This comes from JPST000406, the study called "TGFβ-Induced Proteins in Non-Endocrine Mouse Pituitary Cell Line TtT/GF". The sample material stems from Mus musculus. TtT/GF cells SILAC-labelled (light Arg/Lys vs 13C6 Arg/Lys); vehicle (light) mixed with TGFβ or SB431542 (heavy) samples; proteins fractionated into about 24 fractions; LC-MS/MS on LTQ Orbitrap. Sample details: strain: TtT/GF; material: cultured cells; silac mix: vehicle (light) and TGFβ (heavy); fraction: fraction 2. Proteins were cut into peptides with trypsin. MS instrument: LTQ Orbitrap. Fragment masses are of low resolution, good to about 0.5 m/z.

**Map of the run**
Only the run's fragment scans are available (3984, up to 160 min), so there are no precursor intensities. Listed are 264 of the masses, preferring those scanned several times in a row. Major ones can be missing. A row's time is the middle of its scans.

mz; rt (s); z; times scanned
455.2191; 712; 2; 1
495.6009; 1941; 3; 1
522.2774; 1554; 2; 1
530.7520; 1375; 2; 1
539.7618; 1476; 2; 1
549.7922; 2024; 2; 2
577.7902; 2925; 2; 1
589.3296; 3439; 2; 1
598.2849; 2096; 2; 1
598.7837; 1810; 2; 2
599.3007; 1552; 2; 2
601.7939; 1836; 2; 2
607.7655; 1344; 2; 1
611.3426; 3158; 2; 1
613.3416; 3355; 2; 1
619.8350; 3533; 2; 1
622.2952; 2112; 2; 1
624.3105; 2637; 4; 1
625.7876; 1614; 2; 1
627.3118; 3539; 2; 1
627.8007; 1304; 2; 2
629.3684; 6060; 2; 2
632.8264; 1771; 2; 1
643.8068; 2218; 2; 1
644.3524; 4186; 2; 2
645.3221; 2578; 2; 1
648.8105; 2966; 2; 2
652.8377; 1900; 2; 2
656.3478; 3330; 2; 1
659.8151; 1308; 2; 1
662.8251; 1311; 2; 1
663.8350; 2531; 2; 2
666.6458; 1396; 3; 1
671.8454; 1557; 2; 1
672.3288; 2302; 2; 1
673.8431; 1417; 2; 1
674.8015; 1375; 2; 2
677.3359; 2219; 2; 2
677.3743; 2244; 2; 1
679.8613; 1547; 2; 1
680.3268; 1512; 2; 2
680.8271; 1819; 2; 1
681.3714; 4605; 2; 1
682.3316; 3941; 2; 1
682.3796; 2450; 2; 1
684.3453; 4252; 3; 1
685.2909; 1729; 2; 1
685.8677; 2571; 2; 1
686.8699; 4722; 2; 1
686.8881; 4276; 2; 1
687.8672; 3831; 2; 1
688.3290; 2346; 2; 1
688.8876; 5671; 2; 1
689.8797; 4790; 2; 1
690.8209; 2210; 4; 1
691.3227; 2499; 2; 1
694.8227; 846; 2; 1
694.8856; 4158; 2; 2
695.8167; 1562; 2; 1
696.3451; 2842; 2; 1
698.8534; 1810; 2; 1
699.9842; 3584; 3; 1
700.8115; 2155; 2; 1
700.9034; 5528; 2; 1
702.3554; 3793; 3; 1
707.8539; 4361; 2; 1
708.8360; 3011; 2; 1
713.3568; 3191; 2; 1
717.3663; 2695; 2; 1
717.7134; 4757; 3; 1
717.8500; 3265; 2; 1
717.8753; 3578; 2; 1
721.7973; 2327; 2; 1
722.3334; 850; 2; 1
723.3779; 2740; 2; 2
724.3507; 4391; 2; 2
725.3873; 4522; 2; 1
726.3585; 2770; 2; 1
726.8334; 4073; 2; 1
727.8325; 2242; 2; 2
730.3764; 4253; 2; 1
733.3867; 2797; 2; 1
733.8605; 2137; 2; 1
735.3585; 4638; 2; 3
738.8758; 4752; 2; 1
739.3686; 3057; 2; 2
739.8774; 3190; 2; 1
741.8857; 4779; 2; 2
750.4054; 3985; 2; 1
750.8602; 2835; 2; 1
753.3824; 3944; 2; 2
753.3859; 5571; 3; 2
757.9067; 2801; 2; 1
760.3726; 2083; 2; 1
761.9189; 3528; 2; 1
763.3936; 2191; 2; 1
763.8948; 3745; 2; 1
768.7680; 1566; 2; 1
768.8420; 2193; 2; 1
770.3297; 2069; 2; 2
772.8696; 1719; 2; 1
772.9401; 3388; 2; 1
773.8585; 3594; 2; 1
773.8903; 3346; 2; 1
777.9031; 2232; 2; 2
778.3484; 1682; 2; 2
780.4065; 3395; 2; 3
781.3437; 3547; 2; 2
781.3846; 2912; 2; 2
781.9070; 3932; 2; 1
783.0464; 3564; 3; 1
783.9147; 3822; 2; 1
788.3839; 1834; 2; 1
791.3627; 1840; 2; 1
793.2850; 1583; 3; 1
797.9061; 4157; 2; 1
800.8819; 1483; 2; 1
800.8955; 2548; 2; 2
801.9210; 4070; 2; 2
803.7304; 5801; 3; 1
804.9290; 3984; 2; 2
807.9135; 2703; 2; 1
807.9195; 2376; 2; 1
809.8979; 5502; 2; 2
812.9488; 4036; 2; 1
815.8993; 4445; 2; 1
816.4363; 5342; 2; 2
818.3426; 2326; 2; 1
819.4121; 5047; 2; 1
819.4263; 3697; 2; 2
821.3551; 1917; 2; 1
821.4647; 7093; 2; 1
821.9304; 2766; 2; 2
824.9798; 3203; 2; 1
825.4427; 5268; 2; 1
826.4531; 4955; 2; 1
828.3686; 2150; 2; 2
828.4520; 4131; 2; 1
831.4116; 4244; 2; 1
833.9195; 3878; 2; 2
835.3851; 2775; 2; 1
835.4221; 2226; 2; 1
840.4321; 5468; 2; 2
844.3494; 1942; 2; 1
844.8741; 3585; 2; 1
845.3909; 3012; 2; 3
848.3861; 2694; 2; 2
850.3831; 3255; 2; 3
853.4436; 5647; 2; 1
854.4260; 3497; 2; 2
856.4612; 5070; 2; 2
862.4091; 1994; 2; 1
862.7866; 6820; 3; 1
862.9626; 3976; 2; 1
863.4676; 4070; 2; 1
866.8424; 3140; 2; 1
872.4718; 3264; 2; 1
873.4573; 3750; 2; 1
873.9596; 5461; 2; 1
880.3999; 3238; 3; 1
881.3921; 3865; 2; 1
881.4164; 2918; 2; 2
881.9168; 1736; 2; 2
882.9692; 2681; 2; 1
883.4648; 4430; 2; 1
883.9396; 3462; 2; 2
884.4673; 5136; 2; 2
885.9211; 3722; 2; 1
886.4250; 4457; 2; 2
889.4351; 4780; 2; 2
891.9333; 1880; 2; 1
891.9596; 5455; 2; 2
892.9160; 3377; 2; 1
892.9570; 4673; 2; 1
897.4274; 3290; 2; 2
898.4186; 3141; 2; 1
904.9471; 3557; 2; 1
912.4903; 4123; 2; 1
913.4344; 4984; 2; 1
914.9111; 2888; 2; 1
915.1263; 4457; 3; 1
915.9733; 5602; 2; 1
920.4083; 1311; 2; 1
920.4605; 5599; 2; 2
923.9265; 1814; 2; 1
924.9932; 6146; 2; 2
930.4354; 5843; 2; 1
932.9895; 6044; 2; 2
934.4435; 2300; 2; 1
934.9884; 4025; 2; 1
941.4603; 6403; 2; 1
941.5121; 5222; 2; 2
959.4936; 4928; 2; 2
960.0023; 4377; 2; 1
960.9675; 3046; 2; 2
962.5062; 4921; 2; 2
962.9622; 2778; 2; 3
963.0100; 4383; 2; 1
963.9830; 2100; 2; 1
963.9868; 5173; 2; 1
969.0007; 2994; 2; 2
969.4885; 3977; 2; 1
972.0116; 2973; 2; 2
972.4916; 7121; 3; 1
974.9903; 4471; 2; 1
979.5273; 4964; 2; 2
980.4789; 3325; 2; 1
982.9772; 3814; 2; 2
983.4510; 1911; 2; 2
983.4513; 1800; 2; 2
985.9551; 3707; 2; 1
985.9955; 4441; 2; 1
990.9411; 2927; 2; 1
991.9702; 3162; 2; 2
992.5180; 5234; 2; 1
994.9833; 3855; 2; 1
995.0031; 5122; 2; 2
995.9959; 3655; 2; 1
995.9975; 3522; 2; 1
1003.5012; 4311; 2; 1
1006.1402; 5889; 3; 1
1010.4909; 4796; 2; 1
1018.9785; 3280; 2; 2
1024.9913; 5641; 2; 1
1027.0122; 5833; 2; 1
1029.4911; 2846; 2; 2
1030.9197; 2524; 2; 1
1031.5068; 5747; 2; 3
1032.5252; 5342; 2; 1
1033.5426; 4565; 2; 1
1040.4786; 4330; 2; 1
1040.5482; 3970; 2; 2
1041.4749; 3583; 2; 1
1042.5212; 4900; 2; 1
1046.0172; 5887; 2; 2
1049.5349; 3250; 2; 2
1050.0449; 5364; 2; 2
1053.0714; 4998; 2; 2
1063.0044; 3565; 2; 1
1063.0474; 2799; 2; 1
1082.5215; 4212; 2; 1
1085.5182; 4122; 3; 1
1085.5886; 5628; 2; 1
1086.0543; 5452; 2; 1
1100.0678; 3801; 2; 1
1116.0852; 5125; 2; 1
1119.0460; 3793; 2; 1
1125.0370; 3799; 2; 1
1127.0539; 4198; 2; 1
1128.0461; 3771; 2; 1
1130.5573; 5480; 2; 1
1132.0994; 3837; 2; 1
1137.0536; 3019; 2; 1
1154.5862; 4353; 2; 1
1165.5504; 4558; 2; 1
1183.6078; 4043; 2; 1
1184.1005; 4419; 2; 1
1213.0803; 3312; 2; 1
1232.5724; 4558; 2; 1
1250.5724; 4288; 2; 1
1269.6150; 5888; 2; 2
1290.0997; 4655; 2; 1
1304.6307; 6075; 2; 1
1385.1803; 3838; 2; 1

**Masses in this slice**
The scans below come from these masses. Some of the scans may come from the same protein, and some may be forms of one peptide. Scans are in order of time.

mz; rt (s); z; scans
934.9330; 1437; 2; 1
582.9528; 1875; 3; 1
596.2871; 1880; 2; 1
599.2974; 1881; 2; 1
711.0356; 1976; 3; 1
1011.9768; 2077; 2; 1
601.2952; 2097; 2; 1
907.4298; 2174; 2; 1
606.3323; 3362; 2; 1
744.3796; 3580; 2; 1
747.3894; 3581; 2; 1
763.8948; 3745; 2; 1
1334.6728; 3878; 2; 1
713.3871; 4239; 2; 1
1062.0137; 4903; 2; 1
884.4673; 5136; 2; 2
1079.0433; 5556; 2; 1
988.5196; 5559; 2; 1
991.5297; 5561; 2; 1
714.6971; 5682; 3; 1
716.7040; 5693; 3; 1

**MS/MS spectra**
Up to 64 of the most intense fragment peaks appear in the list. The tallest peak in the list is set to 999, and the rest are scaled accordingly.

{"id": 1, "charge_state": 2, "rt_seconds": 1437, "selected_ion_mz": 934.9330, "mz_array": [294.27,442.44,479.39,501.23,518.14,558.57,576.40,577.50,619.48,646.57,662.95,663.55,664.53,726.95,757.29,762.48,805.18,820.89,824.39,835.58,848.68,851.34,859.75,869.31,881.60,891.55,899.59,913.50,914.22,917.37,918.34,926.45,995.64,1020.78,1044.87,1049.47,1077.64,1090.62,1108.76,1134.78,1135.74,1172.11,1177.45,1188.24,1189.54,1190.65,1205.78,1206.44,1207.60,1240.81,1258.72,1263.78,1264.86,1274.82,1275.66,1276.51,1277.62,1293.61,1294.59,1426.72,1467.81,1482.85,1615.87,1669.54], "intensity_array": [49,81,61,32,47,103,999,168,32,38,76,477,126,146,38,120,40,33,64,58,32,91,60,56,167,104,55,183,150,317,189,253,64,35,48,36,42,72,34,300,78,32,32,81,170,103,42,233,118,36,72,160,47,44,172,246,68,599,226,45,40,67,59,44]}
Call: AQENYEGGEEVSPPQTK(+6) [secure]
From: Ubiquitin carboxyl-terminal hydrolase 9X (Usp9x, P70398)
Labelled peaks: y4 = 479.39, y5 = 576.40, y5 iso1 = 577.50, y6 = 663.55, y6 iso1 = 664.53, y7 = 762.48, y15 2+ = 835.58, y8 = 891.55, y16 2+ = 899.59, y9 = 1020.78, y10 = 1077.64, b10-NH3 = 1090.62, y11 = 1134.78, y11 iso1 = 1135.74, b11-NH3 = 1189.54, b11-NH3 iso1 = 1190.65, b11 = 1206.44, b11 iso1 = 1207.60, y12 = 1263.78, y12 iso1 = 1264.86, b12-H2O = 1275.66, b12-NH3 = 1276.51, b12-NH3 iso1 = 1277.62, b12 = 1293.61, b12 iso1 = 1294.59, y13 = 1426.72, b15 = 1615.87

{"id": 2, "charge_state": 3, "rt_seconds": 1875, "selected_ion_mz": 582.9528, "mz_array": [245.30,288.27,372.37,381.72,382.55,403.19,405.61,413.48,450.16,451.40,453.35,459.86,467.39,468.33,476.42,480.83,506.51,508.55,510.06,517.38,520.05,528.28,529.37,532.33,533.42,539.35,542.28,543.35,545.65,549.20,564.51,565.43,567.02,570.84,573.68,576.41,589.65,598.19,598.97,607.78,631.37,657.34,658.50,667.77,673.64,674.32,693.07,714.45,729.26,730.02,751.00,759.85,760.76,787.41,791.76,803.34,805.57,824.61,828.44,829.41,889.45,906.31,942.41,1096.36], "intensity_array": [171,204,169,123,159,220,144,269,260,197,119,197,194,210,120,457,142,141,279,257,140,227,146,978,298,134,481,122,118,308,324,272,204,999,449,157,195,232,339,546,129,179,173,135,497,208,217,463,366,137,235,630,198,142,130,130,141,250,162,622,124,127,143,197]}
Call: VEK(+6)PVVEMDGDEMTR(+6) [secure]
From: Isocitrate dehydrogenase [NADP], mitochondrial (Idh2, P54071)
Labelled peaks: y3 = 413.48, b8 2+ = 459.86, y8 2+ = 480.83, b9 2+ = 517.38, y4 = 542.28, y4 iso1 = 543.35, y9 2+ or b10 2+ = 545.65, y5 = 657.34, b12 2+ = 667.77, y12 2+ = 693.07, y6 = 714.45, y13 2+ = 759.85, b7 = 787.41, y14 2+ = 824.61, y7 = 829.41

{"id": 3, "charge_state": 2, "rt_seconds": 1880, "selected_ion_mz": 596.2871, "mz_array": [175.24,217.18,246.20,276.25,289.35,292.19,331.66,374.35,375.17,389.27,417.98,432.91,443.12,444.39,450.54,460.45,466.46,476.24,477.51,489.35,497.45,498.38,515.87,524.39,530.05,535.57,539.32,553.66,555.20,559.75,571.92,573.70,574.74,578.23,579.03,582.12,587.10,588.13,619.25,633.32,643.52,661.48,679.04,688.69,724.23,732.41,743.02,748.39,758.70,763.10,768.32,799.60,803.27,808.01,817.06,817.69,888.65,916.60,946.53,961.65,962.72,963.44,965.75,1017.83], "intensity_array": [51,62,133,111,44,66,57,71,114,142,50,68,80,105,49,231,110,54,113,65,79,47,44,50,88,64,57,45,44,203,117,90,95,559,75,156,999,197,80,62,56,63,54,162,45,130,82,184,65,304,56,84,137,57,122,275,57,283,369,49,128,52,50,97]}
Call: NMEEEVAITR [secure]
From: 2-oxoglutarate dehydrogenase complex component E1 (Ogdh, Q60597)
Labelled peaks: y1 = 175.24, b2 = 246.20, y2 = 276.25, b3 = 375.17, y3 = 389.27, y4 = 460.45, a4 = 476.24, prec-H2O 2+ = 587.10, b5 = 633.32, y6 = 688.69, b6 = 732.41, y7-H2O = 799.60, b7 = 803.27, y7 = 817.69, b8 = 916.60, y8 = 946.53

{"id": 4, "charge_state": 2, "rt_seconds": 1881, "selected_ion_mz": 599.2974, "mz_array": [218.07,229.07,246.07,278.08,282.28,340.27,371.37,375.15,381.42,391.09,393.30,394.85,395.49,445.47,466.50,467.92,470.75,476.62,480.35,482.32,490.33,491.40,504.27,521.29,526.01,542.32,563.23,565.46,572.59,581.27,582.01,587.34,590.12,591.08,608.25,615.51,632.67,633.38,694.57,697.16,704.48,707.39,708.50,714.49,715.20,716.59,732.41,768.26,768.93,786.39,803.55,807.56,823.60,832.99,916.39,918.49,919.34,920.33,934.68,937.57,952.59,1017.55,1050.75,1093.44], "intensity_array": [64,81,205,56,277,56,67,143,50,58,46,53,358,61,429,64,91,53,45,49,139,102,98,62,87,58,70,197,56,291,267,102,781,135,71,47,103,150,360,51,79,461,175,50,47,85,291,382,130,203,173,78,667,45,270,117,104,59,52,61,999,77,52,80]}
Relative to scan 3, the neutral mass is about 6.02 Da heavier. Recurring here: that scan's b2, b3, b5, b6, b7 and b8. Shifted by that mass: scan 3's y2 to 282.28, y3 to 395.49, y4 to 466.50, y6 to 694.57, y7 to 823.60.
Call: NMEEEVAITR(+6) [secure]
From: 2-oxoglutarate dehydrogenase complex component E1 (Ogdh, Q60597)
Labelled peaks: b2-NH3 = 229.07, b2 = 246.07, y2 = 282.28, b3 = 375.15, y3 = 395.49, y4 = 466.50, y8-H2O 2+ = 467.92, b4 = 504.27, y9 2+ = 542.32, y5 = 565.46, prec-H2O 2+ = 590.12, b5 = 633.38, y6 = 694.57, a6 = 704.48, b6-H2O = 714.49, b6 = 732.41, b7-NH3 = 786.39, b7 = 803.55, y7 = 823.60, b8 = 916.39, y8-H2O = 934.68, y8 = 952.59, b9 = 1017.55

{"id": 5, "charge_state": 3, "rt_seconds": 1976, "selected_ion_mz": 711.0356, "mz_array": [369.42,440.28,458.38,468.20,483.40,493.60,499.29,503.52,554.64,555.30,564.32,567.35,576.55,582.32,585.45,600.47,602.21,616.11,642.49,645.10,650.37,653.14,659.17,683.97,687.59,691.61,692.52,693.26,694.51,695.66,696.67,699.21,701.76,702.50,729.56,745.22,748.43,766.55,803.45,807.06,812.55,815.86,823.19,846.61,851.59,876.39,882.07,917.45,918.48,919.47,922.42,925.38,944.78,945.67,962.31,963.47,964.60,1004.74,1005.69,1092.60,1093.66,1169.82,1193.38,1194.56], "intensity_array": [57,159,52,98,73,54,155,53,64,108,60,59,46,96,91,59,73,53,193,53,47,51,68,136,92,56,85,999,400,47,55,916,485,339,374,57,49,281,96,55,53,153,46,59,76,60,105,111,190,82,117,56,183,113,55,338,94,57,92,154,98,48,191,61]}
Call: EATQAVLDK(+6)PETLSSDASTR(+6) [secure]
From: Very long-chain specific acyl-CoA dehydrogenase, mitochondrial (Acadvl, P50544)
Labelled peaks: y3 = 369.42, y4 = 440.28, b5-H2O = 483.40, y5 = 555.30, b6-H2O = 582.32, y11 2+ = 585.45, b6 = 600.47, y6 = 642.49, b13 2+ = 701.76, y7 = 729.56, y14 2+ = 766.55, y15 2+ = 815.86, b16 2+ = 846.61, y16 2+ = 851.59, b17 2+ = 882.07, y11 = 1169.82

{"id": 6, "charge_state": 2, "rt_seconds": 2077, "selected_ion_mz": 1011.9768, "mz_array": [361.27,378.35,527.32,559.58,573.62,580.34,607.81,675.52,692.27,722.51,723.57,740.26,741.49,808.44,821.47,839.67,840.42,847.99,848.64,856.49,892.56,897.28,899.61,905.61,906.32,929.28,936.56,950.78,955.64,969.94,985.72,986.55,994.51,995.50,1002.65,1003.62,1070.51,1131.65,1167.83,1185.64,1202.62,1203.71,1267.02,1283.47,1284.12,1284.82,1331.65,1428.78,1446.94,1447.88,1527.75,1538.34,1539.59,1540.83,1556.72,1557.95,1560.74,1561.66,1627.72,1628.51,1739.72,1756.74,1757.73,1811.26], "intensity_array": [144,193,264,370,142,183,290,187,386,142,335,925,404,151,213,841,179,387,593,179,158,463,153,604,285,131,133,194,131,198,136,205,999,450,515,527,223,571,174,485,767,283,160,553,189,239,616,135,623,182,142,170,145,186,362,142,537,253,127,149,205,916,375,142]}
Call: NVDK(+6)NDEAEYVC(cam)IAENK(+6) [secure]
From: Neural cell adhesion molecule 1 (Ncam1, P13595)
Labelled peaks: y3-H2O = 378.35, y5 = 580.34, b6-NH3 = 675.52, b6 = 692.27, b12 2+ or y6-H2O = 722.51, y6 = 740.26, b7 = 821.47, y7 = 839.67, y14 2+ = 847.99, b8 = 892.56, y15 2+ = 905.61, y8 = 1002.65, y9 = 1131.65, y10 = 1202.62, y10 iso1 = 1203.71, b11 = 1283.47, y11 = 1331.65, y12 = 1446.94, y12 iso1 = 1447.88, b13-NH3 = 1539.59, b13 = 1556.72, y13 = 1560.74, y13 iso1 = 1561.66, b14 = 1627.72, b15-NH3 = 1739.72, b15 = 1756.74, b15 iso1 = 1757.73

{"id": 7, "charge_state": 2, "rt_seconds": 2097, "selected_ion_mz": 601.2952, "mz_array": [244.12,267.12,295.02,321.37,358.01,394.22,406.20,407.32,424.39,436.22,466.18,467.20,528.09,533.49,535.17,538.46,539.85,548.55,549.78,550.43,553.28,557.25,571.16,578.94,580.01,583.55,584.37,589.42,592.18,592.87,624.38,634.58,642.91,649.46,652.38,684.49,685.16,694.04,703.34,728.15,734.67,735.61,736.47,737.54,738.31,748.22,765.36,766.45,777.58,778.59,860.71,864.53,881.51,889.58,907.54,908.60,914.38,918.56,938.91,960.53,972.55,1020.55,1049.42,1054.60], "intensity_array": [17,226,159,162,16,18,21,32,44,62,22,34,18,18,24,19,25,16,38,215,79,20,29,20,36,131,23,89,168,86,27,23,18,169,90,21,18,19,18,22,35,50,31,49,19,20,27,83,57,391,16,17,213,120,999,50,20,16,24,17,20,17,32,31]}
Call: FFEEVNDPAK(+6) [secure]
From: Very long-chain specific acyl-CoA dehydrogenase, mitochondrial (Acadvl, P50544)
Labelled peaks: y3 = 321.37, b3-H2O = 406.20, b3 = 424.39, y4 = 436.22, y5 = 550.43, b4 = 553.28, prec-H2O 2+ = 592.18, a5 = 624.38, y6 = 649.46, b5 = 652.38, b6 = 766.45, y7 = 778.59, b7 = 881.51, y8-H2O = 889.58, y8 = 907.54, y8 iso1 = 908.60, b9 = 1049.42, y9 = 1054.60

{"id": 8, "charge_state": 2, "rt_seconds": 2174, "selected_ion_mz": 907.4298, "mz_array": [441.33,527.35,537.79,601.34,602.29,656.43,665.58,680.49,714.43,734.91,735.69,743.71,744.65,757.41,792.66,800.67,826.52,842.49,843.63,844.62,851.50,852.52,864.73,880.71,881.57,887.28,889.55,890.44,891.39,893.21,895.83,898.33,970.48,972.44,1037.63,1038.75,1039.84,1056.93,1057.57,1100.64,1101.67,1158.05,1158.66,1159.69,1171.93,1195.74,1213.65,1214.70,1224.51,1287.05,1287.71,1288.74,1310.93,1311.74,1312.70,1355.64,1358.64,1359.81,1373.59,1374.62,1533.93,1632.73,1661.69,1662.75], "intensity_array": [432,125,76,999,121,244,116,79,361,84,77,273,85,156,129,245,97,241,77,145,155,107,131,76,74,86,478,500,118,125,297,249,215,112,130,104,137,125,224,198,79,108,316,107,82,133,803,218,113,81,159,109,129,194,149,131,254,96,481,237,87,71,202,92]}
Call: DVLQAETSQQLC(cam)C(cam)QK(+6) [secure]
From: Sorting nexin-6 (Snx6, Q6P8X1)
Labelled peaks: y3 = 441.33, b5 = 527.35, y4 = 601.34, y4 iso1 = 602.29, b6 = 656.43, y5 = 714.43, b7 = 757.41, y13 2+ = 800.67, b8-H2O = 826.52, y6 = 842.49, y6 iso1 = 843.63, b8 = 844.62, prec-H2O 2+ = 898.33, y7 = 970.48, b9 = 972.44, y8 = 1057.57, b10 = 1100.64, b10 iso1 = 1101.67, y9 = 1158.66, y9 iso1 = 1159.69, b11-H2O = 1195.74, b11 = 1213.65, b11 iso1 = 1214.70, y10 = 1287.71, y10 iso1 = 1288.74, b12-H2O = 1355.64, y11 = 1358.64, y11 iso1 = 1359.81, b12 = 1373.59, b12 iso1 = 1374.62, b14 = 1661.69, b14 iso1 = 1662.75

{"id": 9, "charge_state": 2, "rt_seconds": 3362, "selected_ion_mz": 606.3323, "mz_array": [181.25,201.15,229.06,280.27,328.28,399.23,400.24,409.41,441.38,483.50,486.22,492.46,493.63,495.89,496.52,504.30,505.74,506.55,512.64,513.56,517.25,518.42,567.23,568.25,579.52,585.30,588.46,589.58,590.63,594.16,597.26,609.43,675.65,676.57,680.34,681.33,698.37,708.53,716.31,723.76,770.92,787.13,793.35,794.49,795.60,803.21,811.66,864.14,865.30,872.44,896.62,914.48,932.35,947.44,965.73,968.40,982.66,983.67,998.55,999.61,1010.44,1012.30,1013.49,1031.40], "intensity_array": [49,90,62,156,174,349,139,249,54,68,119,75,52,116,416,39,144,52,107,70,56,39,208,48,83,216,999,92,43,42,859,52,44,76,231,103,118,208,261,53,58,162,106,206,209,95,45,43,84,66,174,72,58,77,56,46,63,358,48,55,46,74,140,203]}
Call: DLSTSVLSEVR(+6) [secure]
From: Immunity-related GTPase family M protein 1 (Irgm1, Q60766)
Labelled peaks: y1 = 181.25, a2 = 201.15, b2 = 229.06, y2 = 280.27, b4-H2O = 399.23, y3 = 409.41, b5-H2O = 486.22, y9 2+ = 492.46, y4 = 496.52, b5 = 504.30, b6-H2O = 585.30, prec-H2O 2+ = 597.26, y5 = 609.43, b7-H2O = 698.37, y6 = 708.53, b7 = 716.31, y7 = 795.60, y8 = 896.62, b9-H2O = 914.48, y9-H2O = 965.73, y9 = 983.67, b10-H2O = 1013.49, b10 = 1031.40

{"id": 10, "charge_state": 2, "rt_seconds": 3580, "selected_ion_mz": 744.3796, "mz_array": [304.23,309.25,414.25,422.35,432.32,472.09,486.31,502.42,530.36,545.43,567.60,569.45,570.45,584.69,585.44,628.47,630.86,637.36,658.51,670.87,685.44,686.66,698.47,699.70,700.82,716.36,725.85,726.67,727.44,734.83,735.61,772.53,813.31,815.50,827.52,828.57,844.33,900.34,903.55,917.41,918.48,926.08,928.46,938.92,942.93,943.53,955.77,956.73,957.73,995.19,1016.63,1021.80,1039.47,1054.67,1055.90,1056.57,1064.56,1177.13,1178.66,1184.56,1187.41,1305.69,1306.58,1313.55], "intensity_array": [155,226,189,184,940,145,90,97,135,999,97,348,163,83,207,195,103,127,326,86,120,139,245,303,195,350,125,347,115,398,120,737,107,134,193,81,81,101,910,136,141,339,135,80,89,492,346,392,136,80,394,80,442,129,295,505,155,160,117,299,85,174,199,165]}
Call: VDQEIMNIIQER [secure]
From: NADH dehydrogenase [ubiquinone] 1 beta subcomplex subunit 10 (Ndufb10, Q9DCS9)
Labelled peaks: y2 = 304.23, y3-H2O = 414.25, y3 = 432.32, y4 = 545.43, b5 = 585.44, y10 2+ = 637.36, y5 = 658.51, b6-H2O = 698.47, b6 = 716.36, y6 = 772.53, y7 = 903.55, b8 = 943.53, y8 = 1016.63, b9 = 1056.57, b10 = 1184.56

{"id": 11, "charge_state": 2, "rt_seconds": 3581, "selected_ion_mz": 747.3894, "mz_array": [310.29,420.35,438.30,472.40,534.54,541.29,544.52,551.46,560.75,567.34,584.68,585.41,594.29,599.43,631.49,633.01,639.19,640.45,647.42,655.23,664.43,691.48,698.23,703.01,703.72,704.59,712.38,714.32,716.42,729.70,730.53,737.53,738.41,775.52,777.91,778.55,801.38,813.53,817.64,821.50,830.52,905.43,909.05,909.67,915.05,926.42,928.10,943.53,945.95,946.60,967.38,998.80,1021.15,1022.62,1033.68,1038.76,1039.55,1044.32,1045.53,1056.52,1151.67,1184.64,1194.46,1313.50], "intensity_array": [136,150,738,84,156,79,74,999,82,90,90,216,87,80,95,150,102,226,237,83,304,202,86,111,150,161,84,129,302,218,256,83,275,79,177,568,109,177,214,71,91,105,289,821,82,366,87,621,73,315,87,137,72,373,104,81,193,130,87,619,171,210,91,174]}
Against scan 10, the neutral mass is about 6.02 Da heavier. Recurring here: scan 10's b5, b6, b8, b9 and b10. Moved by the same mass: that scan's y2 to 310.29, y3 to 438.30, y4 to 551.46, y5 to 664.43, y6 to 778.55.
Call: VDQEIMNIIQER(+6) [secure]
From: NADH dehydrogenase [ubiquinone] 1 beta subcomplex subunit 10 (Ndufb10, Q9DCS9)
Labelled peaks: y2 = 310.29, y3 = 438.30, b4 = 472.40, y4 = 551.46, b5-H2O = 567.34, b5 = 585.41, y10 2+ = 640.45, y5-NH3 = 647.42, y5 = 664.43, b6 = 716.42, prec-H2O 2+ = 738.41, y6 = 778.55, b7 = 830.52, y7 = 909.67, b8 = 943.53, y8 = 1022.62, b9-NH3 = 1039.55, b9 = 1056.52, y9 = 1151.67, b10 = 1184.64

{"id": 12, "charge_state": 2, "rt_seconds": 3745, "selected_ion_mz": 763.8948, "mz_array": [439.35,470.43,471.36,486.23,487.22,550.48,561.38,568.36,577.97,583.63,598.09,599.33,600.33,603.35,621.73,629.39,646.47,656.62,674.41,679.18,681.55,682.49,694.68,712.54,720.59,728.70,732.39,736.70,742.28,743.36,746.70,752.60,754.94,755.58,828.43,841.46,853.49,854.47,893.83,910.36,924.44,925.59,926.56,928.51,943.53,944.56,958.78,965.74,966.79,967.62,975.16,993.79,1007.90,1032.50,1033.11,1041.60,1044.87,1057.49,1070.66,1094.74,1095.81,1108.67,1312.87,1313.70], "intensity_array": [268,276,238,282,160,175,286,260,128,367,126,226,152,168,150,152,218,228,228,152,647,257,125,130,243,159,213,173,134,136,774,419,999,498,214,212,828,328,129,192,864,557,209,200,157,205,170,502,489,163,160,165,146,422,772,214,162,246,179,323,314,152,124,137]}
Call: IGDFGLATALENDGK(+6) [secure]
From: Interferon-induced, double-stranded RNA-activated protein kinase (Eif2ak2, Q03963)
Labelled peaks: y4 = 439.35, y5 = 568.36, b6 = 603.35, y12 2+ = 621.73, b7 = 674.41, y13 2+ = 679.18, y6 = 681.55, y6 iso1 = 682.49, y7 = 752.60, prec-H2O 2+ = 754.94, b9-H2O = 828.43, y8 = 853.49, y8 iso1 = 854.47, y9 = 924.44, y9 iso1 = 925.59, b11-H2O = 1070.66, y11 = 1094.74

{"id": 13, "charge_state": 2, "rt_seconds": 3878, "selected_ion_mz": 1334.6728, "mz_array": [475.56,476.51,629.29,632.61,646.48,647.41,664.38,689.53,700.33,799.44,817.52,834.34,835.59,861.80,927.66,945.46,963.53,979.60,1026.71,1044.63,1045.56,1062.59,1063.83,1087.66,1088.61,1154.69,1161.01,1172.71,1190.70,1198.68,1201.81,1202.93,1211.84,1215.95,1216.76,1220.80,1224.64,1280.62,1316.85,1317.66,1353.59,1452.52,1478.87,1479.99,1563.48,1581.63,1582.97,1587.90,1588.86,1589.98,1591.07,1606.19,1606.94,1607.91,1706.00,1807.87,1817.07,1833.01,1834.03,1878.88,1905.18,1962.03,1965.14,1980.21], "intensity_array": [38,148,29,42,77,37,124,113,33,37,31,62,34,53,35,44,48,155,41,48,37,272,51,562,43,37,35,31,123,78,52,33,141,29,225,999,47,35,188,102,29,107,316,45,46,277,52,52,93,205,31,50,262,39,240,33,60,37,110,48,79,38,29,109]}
Call: VEPYSSTAQVQFDEPEATGGVPILK(+6) [secure]
From: Neural cell adhesion molecule 1 (Ncam1, P13595)
Labelled peaks: y4 = 476.51, y6 = 632.61, y7 = 689.53, b8-H2O = 817.52, y9 = 861.80, b9-H2O = 945.46, b9 = 963.53, b10-H2O = 1044.63, b10 = 1062.59, y11 = 1087.66, y11 iso1 = 1088.61, b11-H2O = 1172.71, b11 = 1190.70, y12-H2O = 1198.68, y23-H2O 2+ = 1211.84, y12 = 1216.76, y23 2+ = 1220.80, y14 = 1478.87, y14 iso1 = 1479.99, b14 = 1581.63, y15-H2O = 1588.86, y15-NH3 = 1589.98, y15-NH3 iso1 = 1591.07, y15 = 1606.94, y15 iso1 = 1607.91, y16 = 1706.00, b16 = 1807.87, y17-NH3 = 1817.07, y17 = 1834.03, b17 = 1878.88, y18 = 1905.18, b18-H2O = 1962.03

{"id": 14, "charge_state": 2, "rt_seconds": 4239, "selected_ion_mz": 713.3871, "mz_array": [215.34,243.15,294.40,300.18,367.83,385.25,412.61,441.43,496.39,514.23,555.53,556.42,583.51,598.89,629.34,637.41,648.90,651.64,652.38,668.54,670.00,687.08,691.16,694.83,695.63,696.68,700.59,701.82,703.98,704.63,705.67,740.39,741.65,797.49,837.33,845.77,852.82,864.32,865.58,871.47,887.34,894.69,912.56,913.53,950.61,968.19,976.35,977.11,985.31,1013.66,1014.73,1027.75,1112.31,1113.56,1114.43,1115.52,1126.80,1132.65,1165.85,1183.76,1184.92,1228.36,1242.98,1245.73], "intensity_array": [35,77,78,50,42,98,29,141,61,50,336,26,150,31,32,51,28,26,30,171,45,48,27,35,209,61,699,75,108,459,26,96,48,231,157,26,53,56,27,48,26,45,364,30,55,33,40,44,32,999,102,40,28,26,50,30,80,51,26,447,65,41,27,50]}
Call: LEGLTDEINFLR(+6) [secure]
From: Keratin, type II cytoskeletal 8 (Krt8, P11679) (or a close relative)
Labelled peaks: a2 = 215.34, b2 = 243.15, y2 = 294.40, b3 = 300.18, a4 = 385.25, y3 = 441.43, b5-H2O = 496.39, y4 = 555.53, y4 iso1 = 556.42, y10-H2O 2+ = 583.51, b6 = 629.34, y5 = 668.54, prec-H2O 2+ = 704.63, b7-H2O = 740.39, y6 = 797.49, b8 = 871.47, y7-H2O = 894.69, y7 = 912.56, y7 iso1 = 913.53, y8 = 1013.66, y8 iso1 = 1014.73, y9 = 1126.80, b10 = 1132.65, y10-H2O = 1165.85, y10 = 1183.76, y10 iso1 = 1184.92, b11 = 1245.73

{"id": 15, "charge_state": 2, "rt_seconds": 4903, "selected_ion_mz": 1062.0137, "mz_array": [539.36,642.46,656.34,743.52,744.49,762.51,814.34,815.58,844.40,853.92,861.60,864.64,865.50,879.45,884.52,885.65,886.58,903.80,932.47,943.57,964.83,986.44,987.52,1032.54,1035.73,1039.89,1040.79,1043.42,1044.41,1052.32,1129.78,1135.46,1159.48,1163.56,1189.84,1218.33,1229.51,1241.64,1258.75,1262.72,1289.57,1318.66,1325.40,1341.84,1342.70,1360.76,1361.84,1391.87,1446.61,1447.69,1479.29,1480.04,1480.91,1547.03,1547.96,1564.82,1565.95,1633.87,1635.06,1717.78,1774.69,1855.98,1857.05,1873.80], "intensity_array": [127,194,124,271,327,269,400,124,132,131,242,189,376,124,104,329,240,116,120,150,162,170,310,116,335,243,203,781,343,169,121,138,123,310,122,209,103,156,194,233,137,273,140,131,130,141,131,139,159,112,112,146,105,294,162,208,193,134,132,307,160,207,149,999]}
Call: NSEIC(cam)QEVQAVC(cam)DALGVPK(+6) [secure]
From: Protein FAM98B (Fam98b, Q80VD1)
Labelled peaks: b7-NH3 = 844.40, b7 = 861.60, y8 = 865.50, a8 = 932.47, b8-NH3 = 943.57, y10 = 1035.73, b10 = 1159.48, y11 = 1163.56, b11-NH3 = 1241.64, b11 = 1258.75, y12 = 1262.72, y13 = 1391.87, b15 = 1717.78, b16 = 1774.69, b17-H2O = 1855.98, b17-H2O iso1 = 1857.05, b17 = 1873.80

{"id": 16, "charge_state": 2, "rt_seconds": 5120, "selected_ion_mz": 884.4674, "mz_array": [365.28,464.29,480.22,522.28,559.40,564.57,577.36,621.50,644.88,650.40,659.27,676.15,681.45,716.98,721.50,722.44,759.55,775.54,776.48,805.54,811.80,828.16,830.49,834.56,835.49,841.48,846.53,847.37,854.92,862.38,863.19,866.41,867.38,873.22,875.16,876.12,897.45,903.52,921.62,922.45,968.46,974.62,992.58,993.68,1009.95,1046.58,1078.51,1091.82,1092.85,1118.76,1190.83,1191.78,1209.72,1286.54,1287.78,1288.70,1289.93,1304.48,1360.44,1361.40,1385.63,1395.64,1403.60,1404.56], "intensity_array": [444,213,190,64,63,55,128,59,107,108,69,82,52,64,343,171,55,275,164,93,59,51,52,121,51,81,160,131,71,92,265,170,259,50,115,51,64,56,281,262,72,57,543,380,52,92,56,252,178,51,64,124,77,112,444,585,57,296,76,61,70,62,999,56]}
Call: C(cam)LVGEFVSDALLVPDK(+6) [secure]
From: Amyloid-beta precursor protein (App, P12023)
Labelled peaks: y3 = 365.28, y4 = 464.29, y5 = 577.36, b7 = 805.54, b10 = 1078.51, b11 or y11-H2O = 1191.78, y11 = 1209.72, b12-H2O = 1286.54, b12 = 1304.48, b13-H2O = 1385.63, y13 = 1395.64, b13 = 1403.60, b13 iso1 = 1404.56

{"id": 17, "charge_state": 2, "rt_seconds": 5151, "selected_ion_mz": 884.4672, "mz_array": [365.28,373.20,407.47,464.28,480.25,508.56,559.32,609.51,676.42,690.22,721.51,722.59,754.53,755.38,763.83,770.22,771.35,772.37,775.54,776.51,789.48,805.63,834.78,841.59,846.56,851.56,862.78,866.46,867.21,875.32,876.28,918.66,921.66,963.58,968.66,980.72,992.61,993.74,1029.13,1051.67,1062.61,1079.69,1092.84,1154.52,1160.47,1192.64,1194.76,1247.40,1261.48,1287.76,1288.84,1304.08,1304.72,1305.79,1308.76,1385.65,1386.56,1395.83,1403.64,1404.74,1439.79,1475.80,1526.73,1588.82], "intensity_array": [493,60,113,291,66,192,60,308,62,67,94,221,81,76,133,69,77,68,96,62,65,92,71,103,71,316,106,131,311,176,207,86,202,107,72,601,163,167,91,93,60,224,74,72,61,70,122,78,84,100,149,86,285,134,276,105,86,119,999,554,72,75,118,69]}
Same precursor as scan 16. Recurring here: that scan's b12, b13, y3, y4 and y13.
Call: C(cam)LVGEFVSDALLVPDK(+6) [secure]
From: Amyloid-beta precursor protein (App, P12023)
Labelled peaks: y3 = 365.28, b3 = 373.20, y4 = 464.28, b5 = 559.32, prec-H2O 2+ = 875.32, y9 = 963.58, y10 = 1062.61, y11-NH3 = 1192.64, b12 = 1304.72, b12 iso1 = 1305.79, b13-H2O = 1385.65, b13-H2O iso1 = 1386.56, y13 = 1395.83, b13 = 1403.64, b13 iso1 = 1404.74

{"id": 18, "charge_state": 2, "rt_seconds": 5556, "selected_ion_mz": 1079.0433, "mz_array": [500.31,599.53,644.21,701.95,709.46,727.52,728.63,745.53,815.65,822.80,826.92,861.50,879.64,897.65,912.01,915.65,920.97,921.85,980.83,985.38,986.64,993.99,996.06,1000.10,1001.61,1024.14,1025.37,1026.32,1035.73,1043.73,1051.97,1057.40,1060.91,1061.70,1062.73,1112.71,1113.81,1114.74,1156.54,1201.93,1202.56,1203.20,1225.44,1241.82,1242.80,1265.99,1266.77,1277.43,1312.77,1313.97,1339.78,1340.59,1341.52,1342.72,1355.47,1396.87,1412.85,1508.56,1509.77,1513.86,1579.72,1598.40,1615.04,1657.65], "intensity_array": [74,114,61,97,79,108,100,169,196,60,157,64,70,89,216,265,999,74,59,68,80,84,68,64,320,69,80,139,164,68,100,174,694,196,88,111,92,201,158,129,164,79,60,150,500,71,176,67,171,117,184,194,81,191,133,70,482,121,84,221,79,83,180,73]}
Call: GGSDPETTGIQIWSEVFTVK(+6) [secure]
From: Atlastin-3 (Atl3, Q91YH5)
Labelled peaks: y4 = 500.31, y5 = 599.53, b7 = 644.21, b8-H2O = 727.52, b8 = 745.53, y7 = 815.65, b10-H2O = 897.65, b10 = 915.65, y16 2+ = 920.97, y8 = 1001.61, b11 = 1043.73, y9 = 1114.74, b12 = 1156.54, y10 = 1242.80, b13 = 1342.72, y12 = 1412.85, y13 = 1513.86, y14 = 1615.04, b16 = 1657.65

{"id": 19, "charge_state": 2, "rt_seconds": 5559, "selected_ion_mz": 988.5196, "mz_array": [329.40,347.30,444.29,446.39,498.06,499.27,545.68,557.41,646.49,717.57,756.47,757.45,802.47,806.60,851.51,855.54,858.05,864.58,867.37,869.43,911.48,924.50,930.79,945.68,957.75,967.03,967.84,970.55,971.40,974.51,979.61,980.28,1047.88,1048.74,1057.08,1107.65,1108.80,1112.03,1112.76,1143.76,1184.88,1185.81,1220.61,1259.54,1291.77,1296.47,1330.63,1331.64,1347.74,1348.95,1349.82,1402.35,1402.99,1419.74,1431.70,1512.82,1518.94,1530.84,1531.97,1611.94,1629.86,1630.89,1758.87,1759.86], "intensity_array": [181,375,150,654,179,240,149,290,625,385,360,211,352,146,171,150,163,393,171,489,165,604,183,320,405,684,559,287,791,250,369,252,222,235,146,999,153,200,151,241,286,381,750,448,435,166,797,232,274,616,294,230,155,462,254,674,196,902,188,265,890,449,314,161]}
Call: SGELAVQALDQFATVVEAK [secure]
From: Very long-chain specific acyl-CoA dehydrogenase, mitochondrial (Acadvl, P50544)
Labelled peaks: y3-H2O = 329.40, y3 = 347.30, y4 = 446.39, b6 = 557.41, y6 = 646.49, y7 = 717.57, b8 = 756.47, b8 iso1 = 757.45, b9-H2O = 851.51, y8 = 864.58, b9 = 869.43, y9-H2O = 974.51, prec-H2O 2+ = 979.61, y10 = 1107.65, y10 iso1 = 1108.80, b11 = 1112.76, y11 = 1220.61, b12 = 1259.54, y12 = 1291.77, b13 = 1330.63, b13 iso1 = 1331.64, y13 = 1419.74, b14 = 1431.70, b15-H2O = 1512.82, y14 = 1518.94, b15 = 1530.84, b15 iso1 = 1531.97, b16-H2O = 1611.94, b16 = 1629.86, b16 iso1 = 1630.89, b17 = 1758.87, b17 iso1 = 1759.86

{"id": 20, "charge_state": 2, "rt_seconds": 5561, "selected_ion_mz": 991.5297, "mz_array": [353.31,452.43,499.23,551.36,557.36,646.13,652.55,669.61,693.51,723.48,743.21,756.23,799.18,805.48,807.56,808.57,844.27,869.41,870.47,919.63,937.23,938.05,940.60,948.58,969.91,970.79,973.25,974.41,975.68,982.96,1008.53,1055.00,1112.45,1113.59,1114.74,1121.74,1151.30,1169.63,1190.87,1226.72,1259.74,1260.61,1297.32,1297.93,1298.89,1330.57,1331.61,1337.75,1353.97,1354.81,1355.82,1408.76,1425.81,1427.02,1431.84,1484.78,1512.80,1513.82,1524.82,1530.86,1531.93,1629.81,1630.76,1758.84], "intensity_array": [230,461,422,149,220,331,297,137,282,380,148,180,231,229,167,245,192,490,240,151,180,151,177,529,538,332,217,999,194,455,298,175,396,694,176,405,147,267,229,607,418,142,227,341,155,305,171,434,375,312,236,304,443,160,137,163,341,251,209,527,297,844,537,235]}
Against scan 19, the neutral mass is about 6.02 Da heavier. Recurring here: scan 19's b9, b11, b12, b13, b14, b15, b16 and b17. Shifted by that mass: scan 19's y3 to 353.31, y4 to 452.43, y6 to 652.55, y7 to 723.48, y10 to 1113.59.
Call: SGELAVQALDQFATVVEAK(+6) [secure]
From: Very long-chain specific acyl-CoA dehydrogenase, mitochondrial (Acadvl, P50544)
Labelled peaks: y3 = 353.31, y4 = 452.43, y5 = 551.36, b6 = 557.36, y6 = 652.55, y7 = 723.48, b8 = 756.23, b9 = 869.41, y17 2+ = 919.63, prec-H2O 2+ = 982.96, b11 = 1112.45, y10 = 1113.59, y10 iso1 = 1114.74, y11 = 1226.72, b12 = 1259.74, b12 iso1 = 1260.61, y12 = 1297.93, y12 iso1 = 1298.89, b13 = 1330.57, b13 iso1 = 1331.61, y13 = 1425.81, b14 = 1431.84, b15-H2O = 1512.80, y14 = 1524.82, b15 = 1530.86, b15 iso1 = 1531.93, b16 = 1629.81, b16 iso1 = 1630.76, b17 = 1758.84

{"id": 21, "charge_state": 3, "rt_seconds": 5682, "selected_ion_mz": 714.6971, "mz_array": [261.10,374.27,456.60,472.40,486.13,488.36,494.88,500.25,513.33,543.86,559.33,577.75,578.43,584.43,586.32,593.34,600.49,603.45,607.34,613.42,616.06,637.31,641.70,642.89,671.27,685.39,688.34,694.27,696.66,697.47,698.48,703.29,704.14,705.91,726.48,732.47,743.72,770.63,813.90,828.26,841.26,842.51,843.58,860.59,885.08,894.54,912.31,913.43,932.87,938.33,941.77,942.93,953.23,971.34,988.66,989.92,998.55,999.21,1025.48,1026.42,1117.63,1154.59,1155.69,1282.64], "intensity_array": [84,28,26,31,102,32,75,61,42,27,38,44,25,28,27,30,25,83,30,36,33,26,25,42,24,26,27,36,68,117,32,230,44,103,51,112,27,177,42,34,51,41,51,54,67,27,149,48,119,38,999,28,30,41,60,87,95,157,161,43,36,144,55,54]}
Call: TPMGIILDALEQQEDNINK [secure]
From: PRA1 family protein 3 (Arl6ip5, Q8R5J9)
Labelled peaks: y2 = 261.10, y3 = 374.27, y4 = 488.36, b5 = 500.25, b10 2+ = 513.33, y9 2+ = 559.33, y5-NH3 = 586.32, y5 = 603.45, b6 = 613.42, y10 2+ = 616.06, b13 2+ = 705.91, b7 = 726.48, y6 = 732.47, b14 2+ = 770.63, y7 = 860.59, b16 2+ = 885.08, b9 = 912.31, b9 iso1 = 913.43, b17-H2O 2+ or b17-NH3 2+ = 932.87, b17 2+ = 941.77, y8 = 988.66, b18-H2O 2+ or b18-NH3 2+ = 989.92, b18 2+ = 998.55, b10 = 1025.48, b10 iso1 = 1026.42, y9 = 1117.63, b11 = 1154.59, b11 iso1 = 1155.69, b12 = 1282.64

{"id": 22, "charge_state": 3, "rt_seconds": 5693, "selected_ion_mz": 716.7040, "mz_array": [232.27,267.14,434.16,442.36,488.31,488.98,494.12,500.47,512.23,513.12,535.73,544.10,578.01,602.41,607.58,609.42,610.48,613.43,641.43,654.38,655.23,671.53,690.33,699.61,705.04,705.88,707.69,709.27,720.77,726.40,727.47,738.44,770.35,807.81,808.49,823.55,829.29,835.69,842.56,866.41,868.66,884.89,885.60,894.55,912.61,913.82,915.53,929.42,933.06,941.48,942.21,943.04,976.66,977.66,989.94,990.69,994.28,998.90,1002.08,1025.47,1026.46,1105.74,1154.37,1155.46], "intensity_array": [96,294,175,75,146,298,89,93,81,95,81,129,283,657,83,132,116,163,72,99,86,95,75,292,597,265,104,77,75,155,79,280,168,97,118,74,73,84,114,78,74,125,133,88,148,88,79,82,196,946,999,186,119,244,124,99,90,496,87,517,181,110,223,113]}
Compared with scan 21, this peptide measures about 6.02 Da heavier. Recurring here: that scan's b6, b7, b9, b10, b14 2+, b16 2+, b17 2+ and b18 2+. Shifted by that mass: scan 21's y2 to 267.14, y5 to 609.42, y6 to 738.44, y7 to 866.41.
Call: TPMGIILDALEQQEDNINK(+6) [secure]
From: PRA1 family protein 3 (Arl6ip5, Q8R5J9)
Labelled peaks: y2 = 267.14, b5 = 500.47, b11 2+ = 578.01, y5 = 609.42, b6 = 613.43, y11 2+ = 654.38, b7 = 726.40, b7 iso1 = 727.47, y6 = 738.44, b14 2+ = 770.35, b8-H2O = 823.55, y7 = 866.41, b16 2+ = 884.89, b9 = 912.61, b17 2+ = 941.48, b18 2+ = 998.90, b10 = 1025.47, b10 iso1 = 1026.46

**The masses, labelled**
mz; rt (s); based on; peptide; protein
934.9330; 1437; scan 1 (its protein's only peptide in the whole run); AQENYEGGEEVSPPQTK(+6); Usp9x (rests on one peptide)
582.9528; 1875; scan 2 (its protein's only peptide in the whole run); VEK(+6)PVVEMDGDEMTR(+6); Idh2 (rests on one peptide)
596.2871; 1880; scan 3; NMEEEVAITR; Ogdh
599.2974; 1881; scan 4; NMEEEVAITR(+6); Ogdh
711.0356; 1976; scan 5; EATQAVLDK(+6)PETLSSDASTR(+6); Acadvl
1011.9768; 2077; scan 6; NVDK(+6)NDEAEYVC(cam)IAENK(+6); Ncam1
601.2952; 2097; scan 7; FFEEVNDPAK(+6); Acadvl
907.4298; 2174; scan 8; DVLQAETSQQLC(cam)C(cam)QK(+6); Snx6
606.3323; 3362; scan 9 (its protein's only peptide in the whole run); DLSTSVLSEVR(+6); Irgm1 (rests on one peptide)
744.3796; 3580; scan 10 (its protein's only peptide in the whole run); VDQEIMNIIQER; Ndufb10 (rests on one peptide)
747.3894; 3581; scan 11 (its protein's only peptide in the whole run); VDQEIMNIIQER(+6); Ndufb10 (rests on one peptide)
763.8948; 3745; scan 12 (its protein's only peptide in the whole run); IGDFGLATALENDGK(+6); Eif2ak2 (rests on one peptide)
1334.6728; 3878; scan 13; VEPYSSTAQVQFDEPEATGGVPILK(+6); Ncam1
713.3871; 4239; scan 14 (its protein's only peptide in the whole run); LEGLTDEINFLR(+6); Krt8 (or a close relative) (rests on one peptide)
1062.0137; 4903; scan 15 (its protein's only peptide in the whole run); NSEIC(cam)QEVQAVC(cam)DALGVPK(+6); Fam98b (rests on one peptide)
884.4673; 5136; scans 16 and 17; C(cam)LVGEFVSDALLVPDK(+6); App
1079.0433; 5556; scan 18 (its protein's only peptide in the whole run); GGSDPETTGIQIWSEVFTVK(+6); Atl3 (rests on one peptide)
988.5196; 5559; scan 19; SGELAVQALDQFATVVEAK; Acadvl
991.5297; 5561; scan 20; SGELAVQALDQFATVVEAK(+6); Acadvl
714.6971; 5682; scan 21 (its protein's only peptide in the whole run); TPMGIILDALEQQEDNINK; Arl6ip5 (rests on one peptide)
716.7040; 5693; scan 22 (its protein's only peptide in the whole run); TPMGIILDALEQQEDNINK(+6); Arl6ip5 (rests on one peptide)

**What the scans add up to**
- Scans 5, 7, 19 and 20: 3 peptides of Very long-chain specific acyl-CoA dehydrogenase, mitochondrial (Acadvl, P50544). These scans cover residues 44-63, 113-122 and 533-551 of its 656 residues.
- Scans 6 and 13: 2 peptides of Neural cell adhesion molecule 1 (Ncam1, P13595). These scans cover residues 277-293 and 509-533 of its 1115 residues.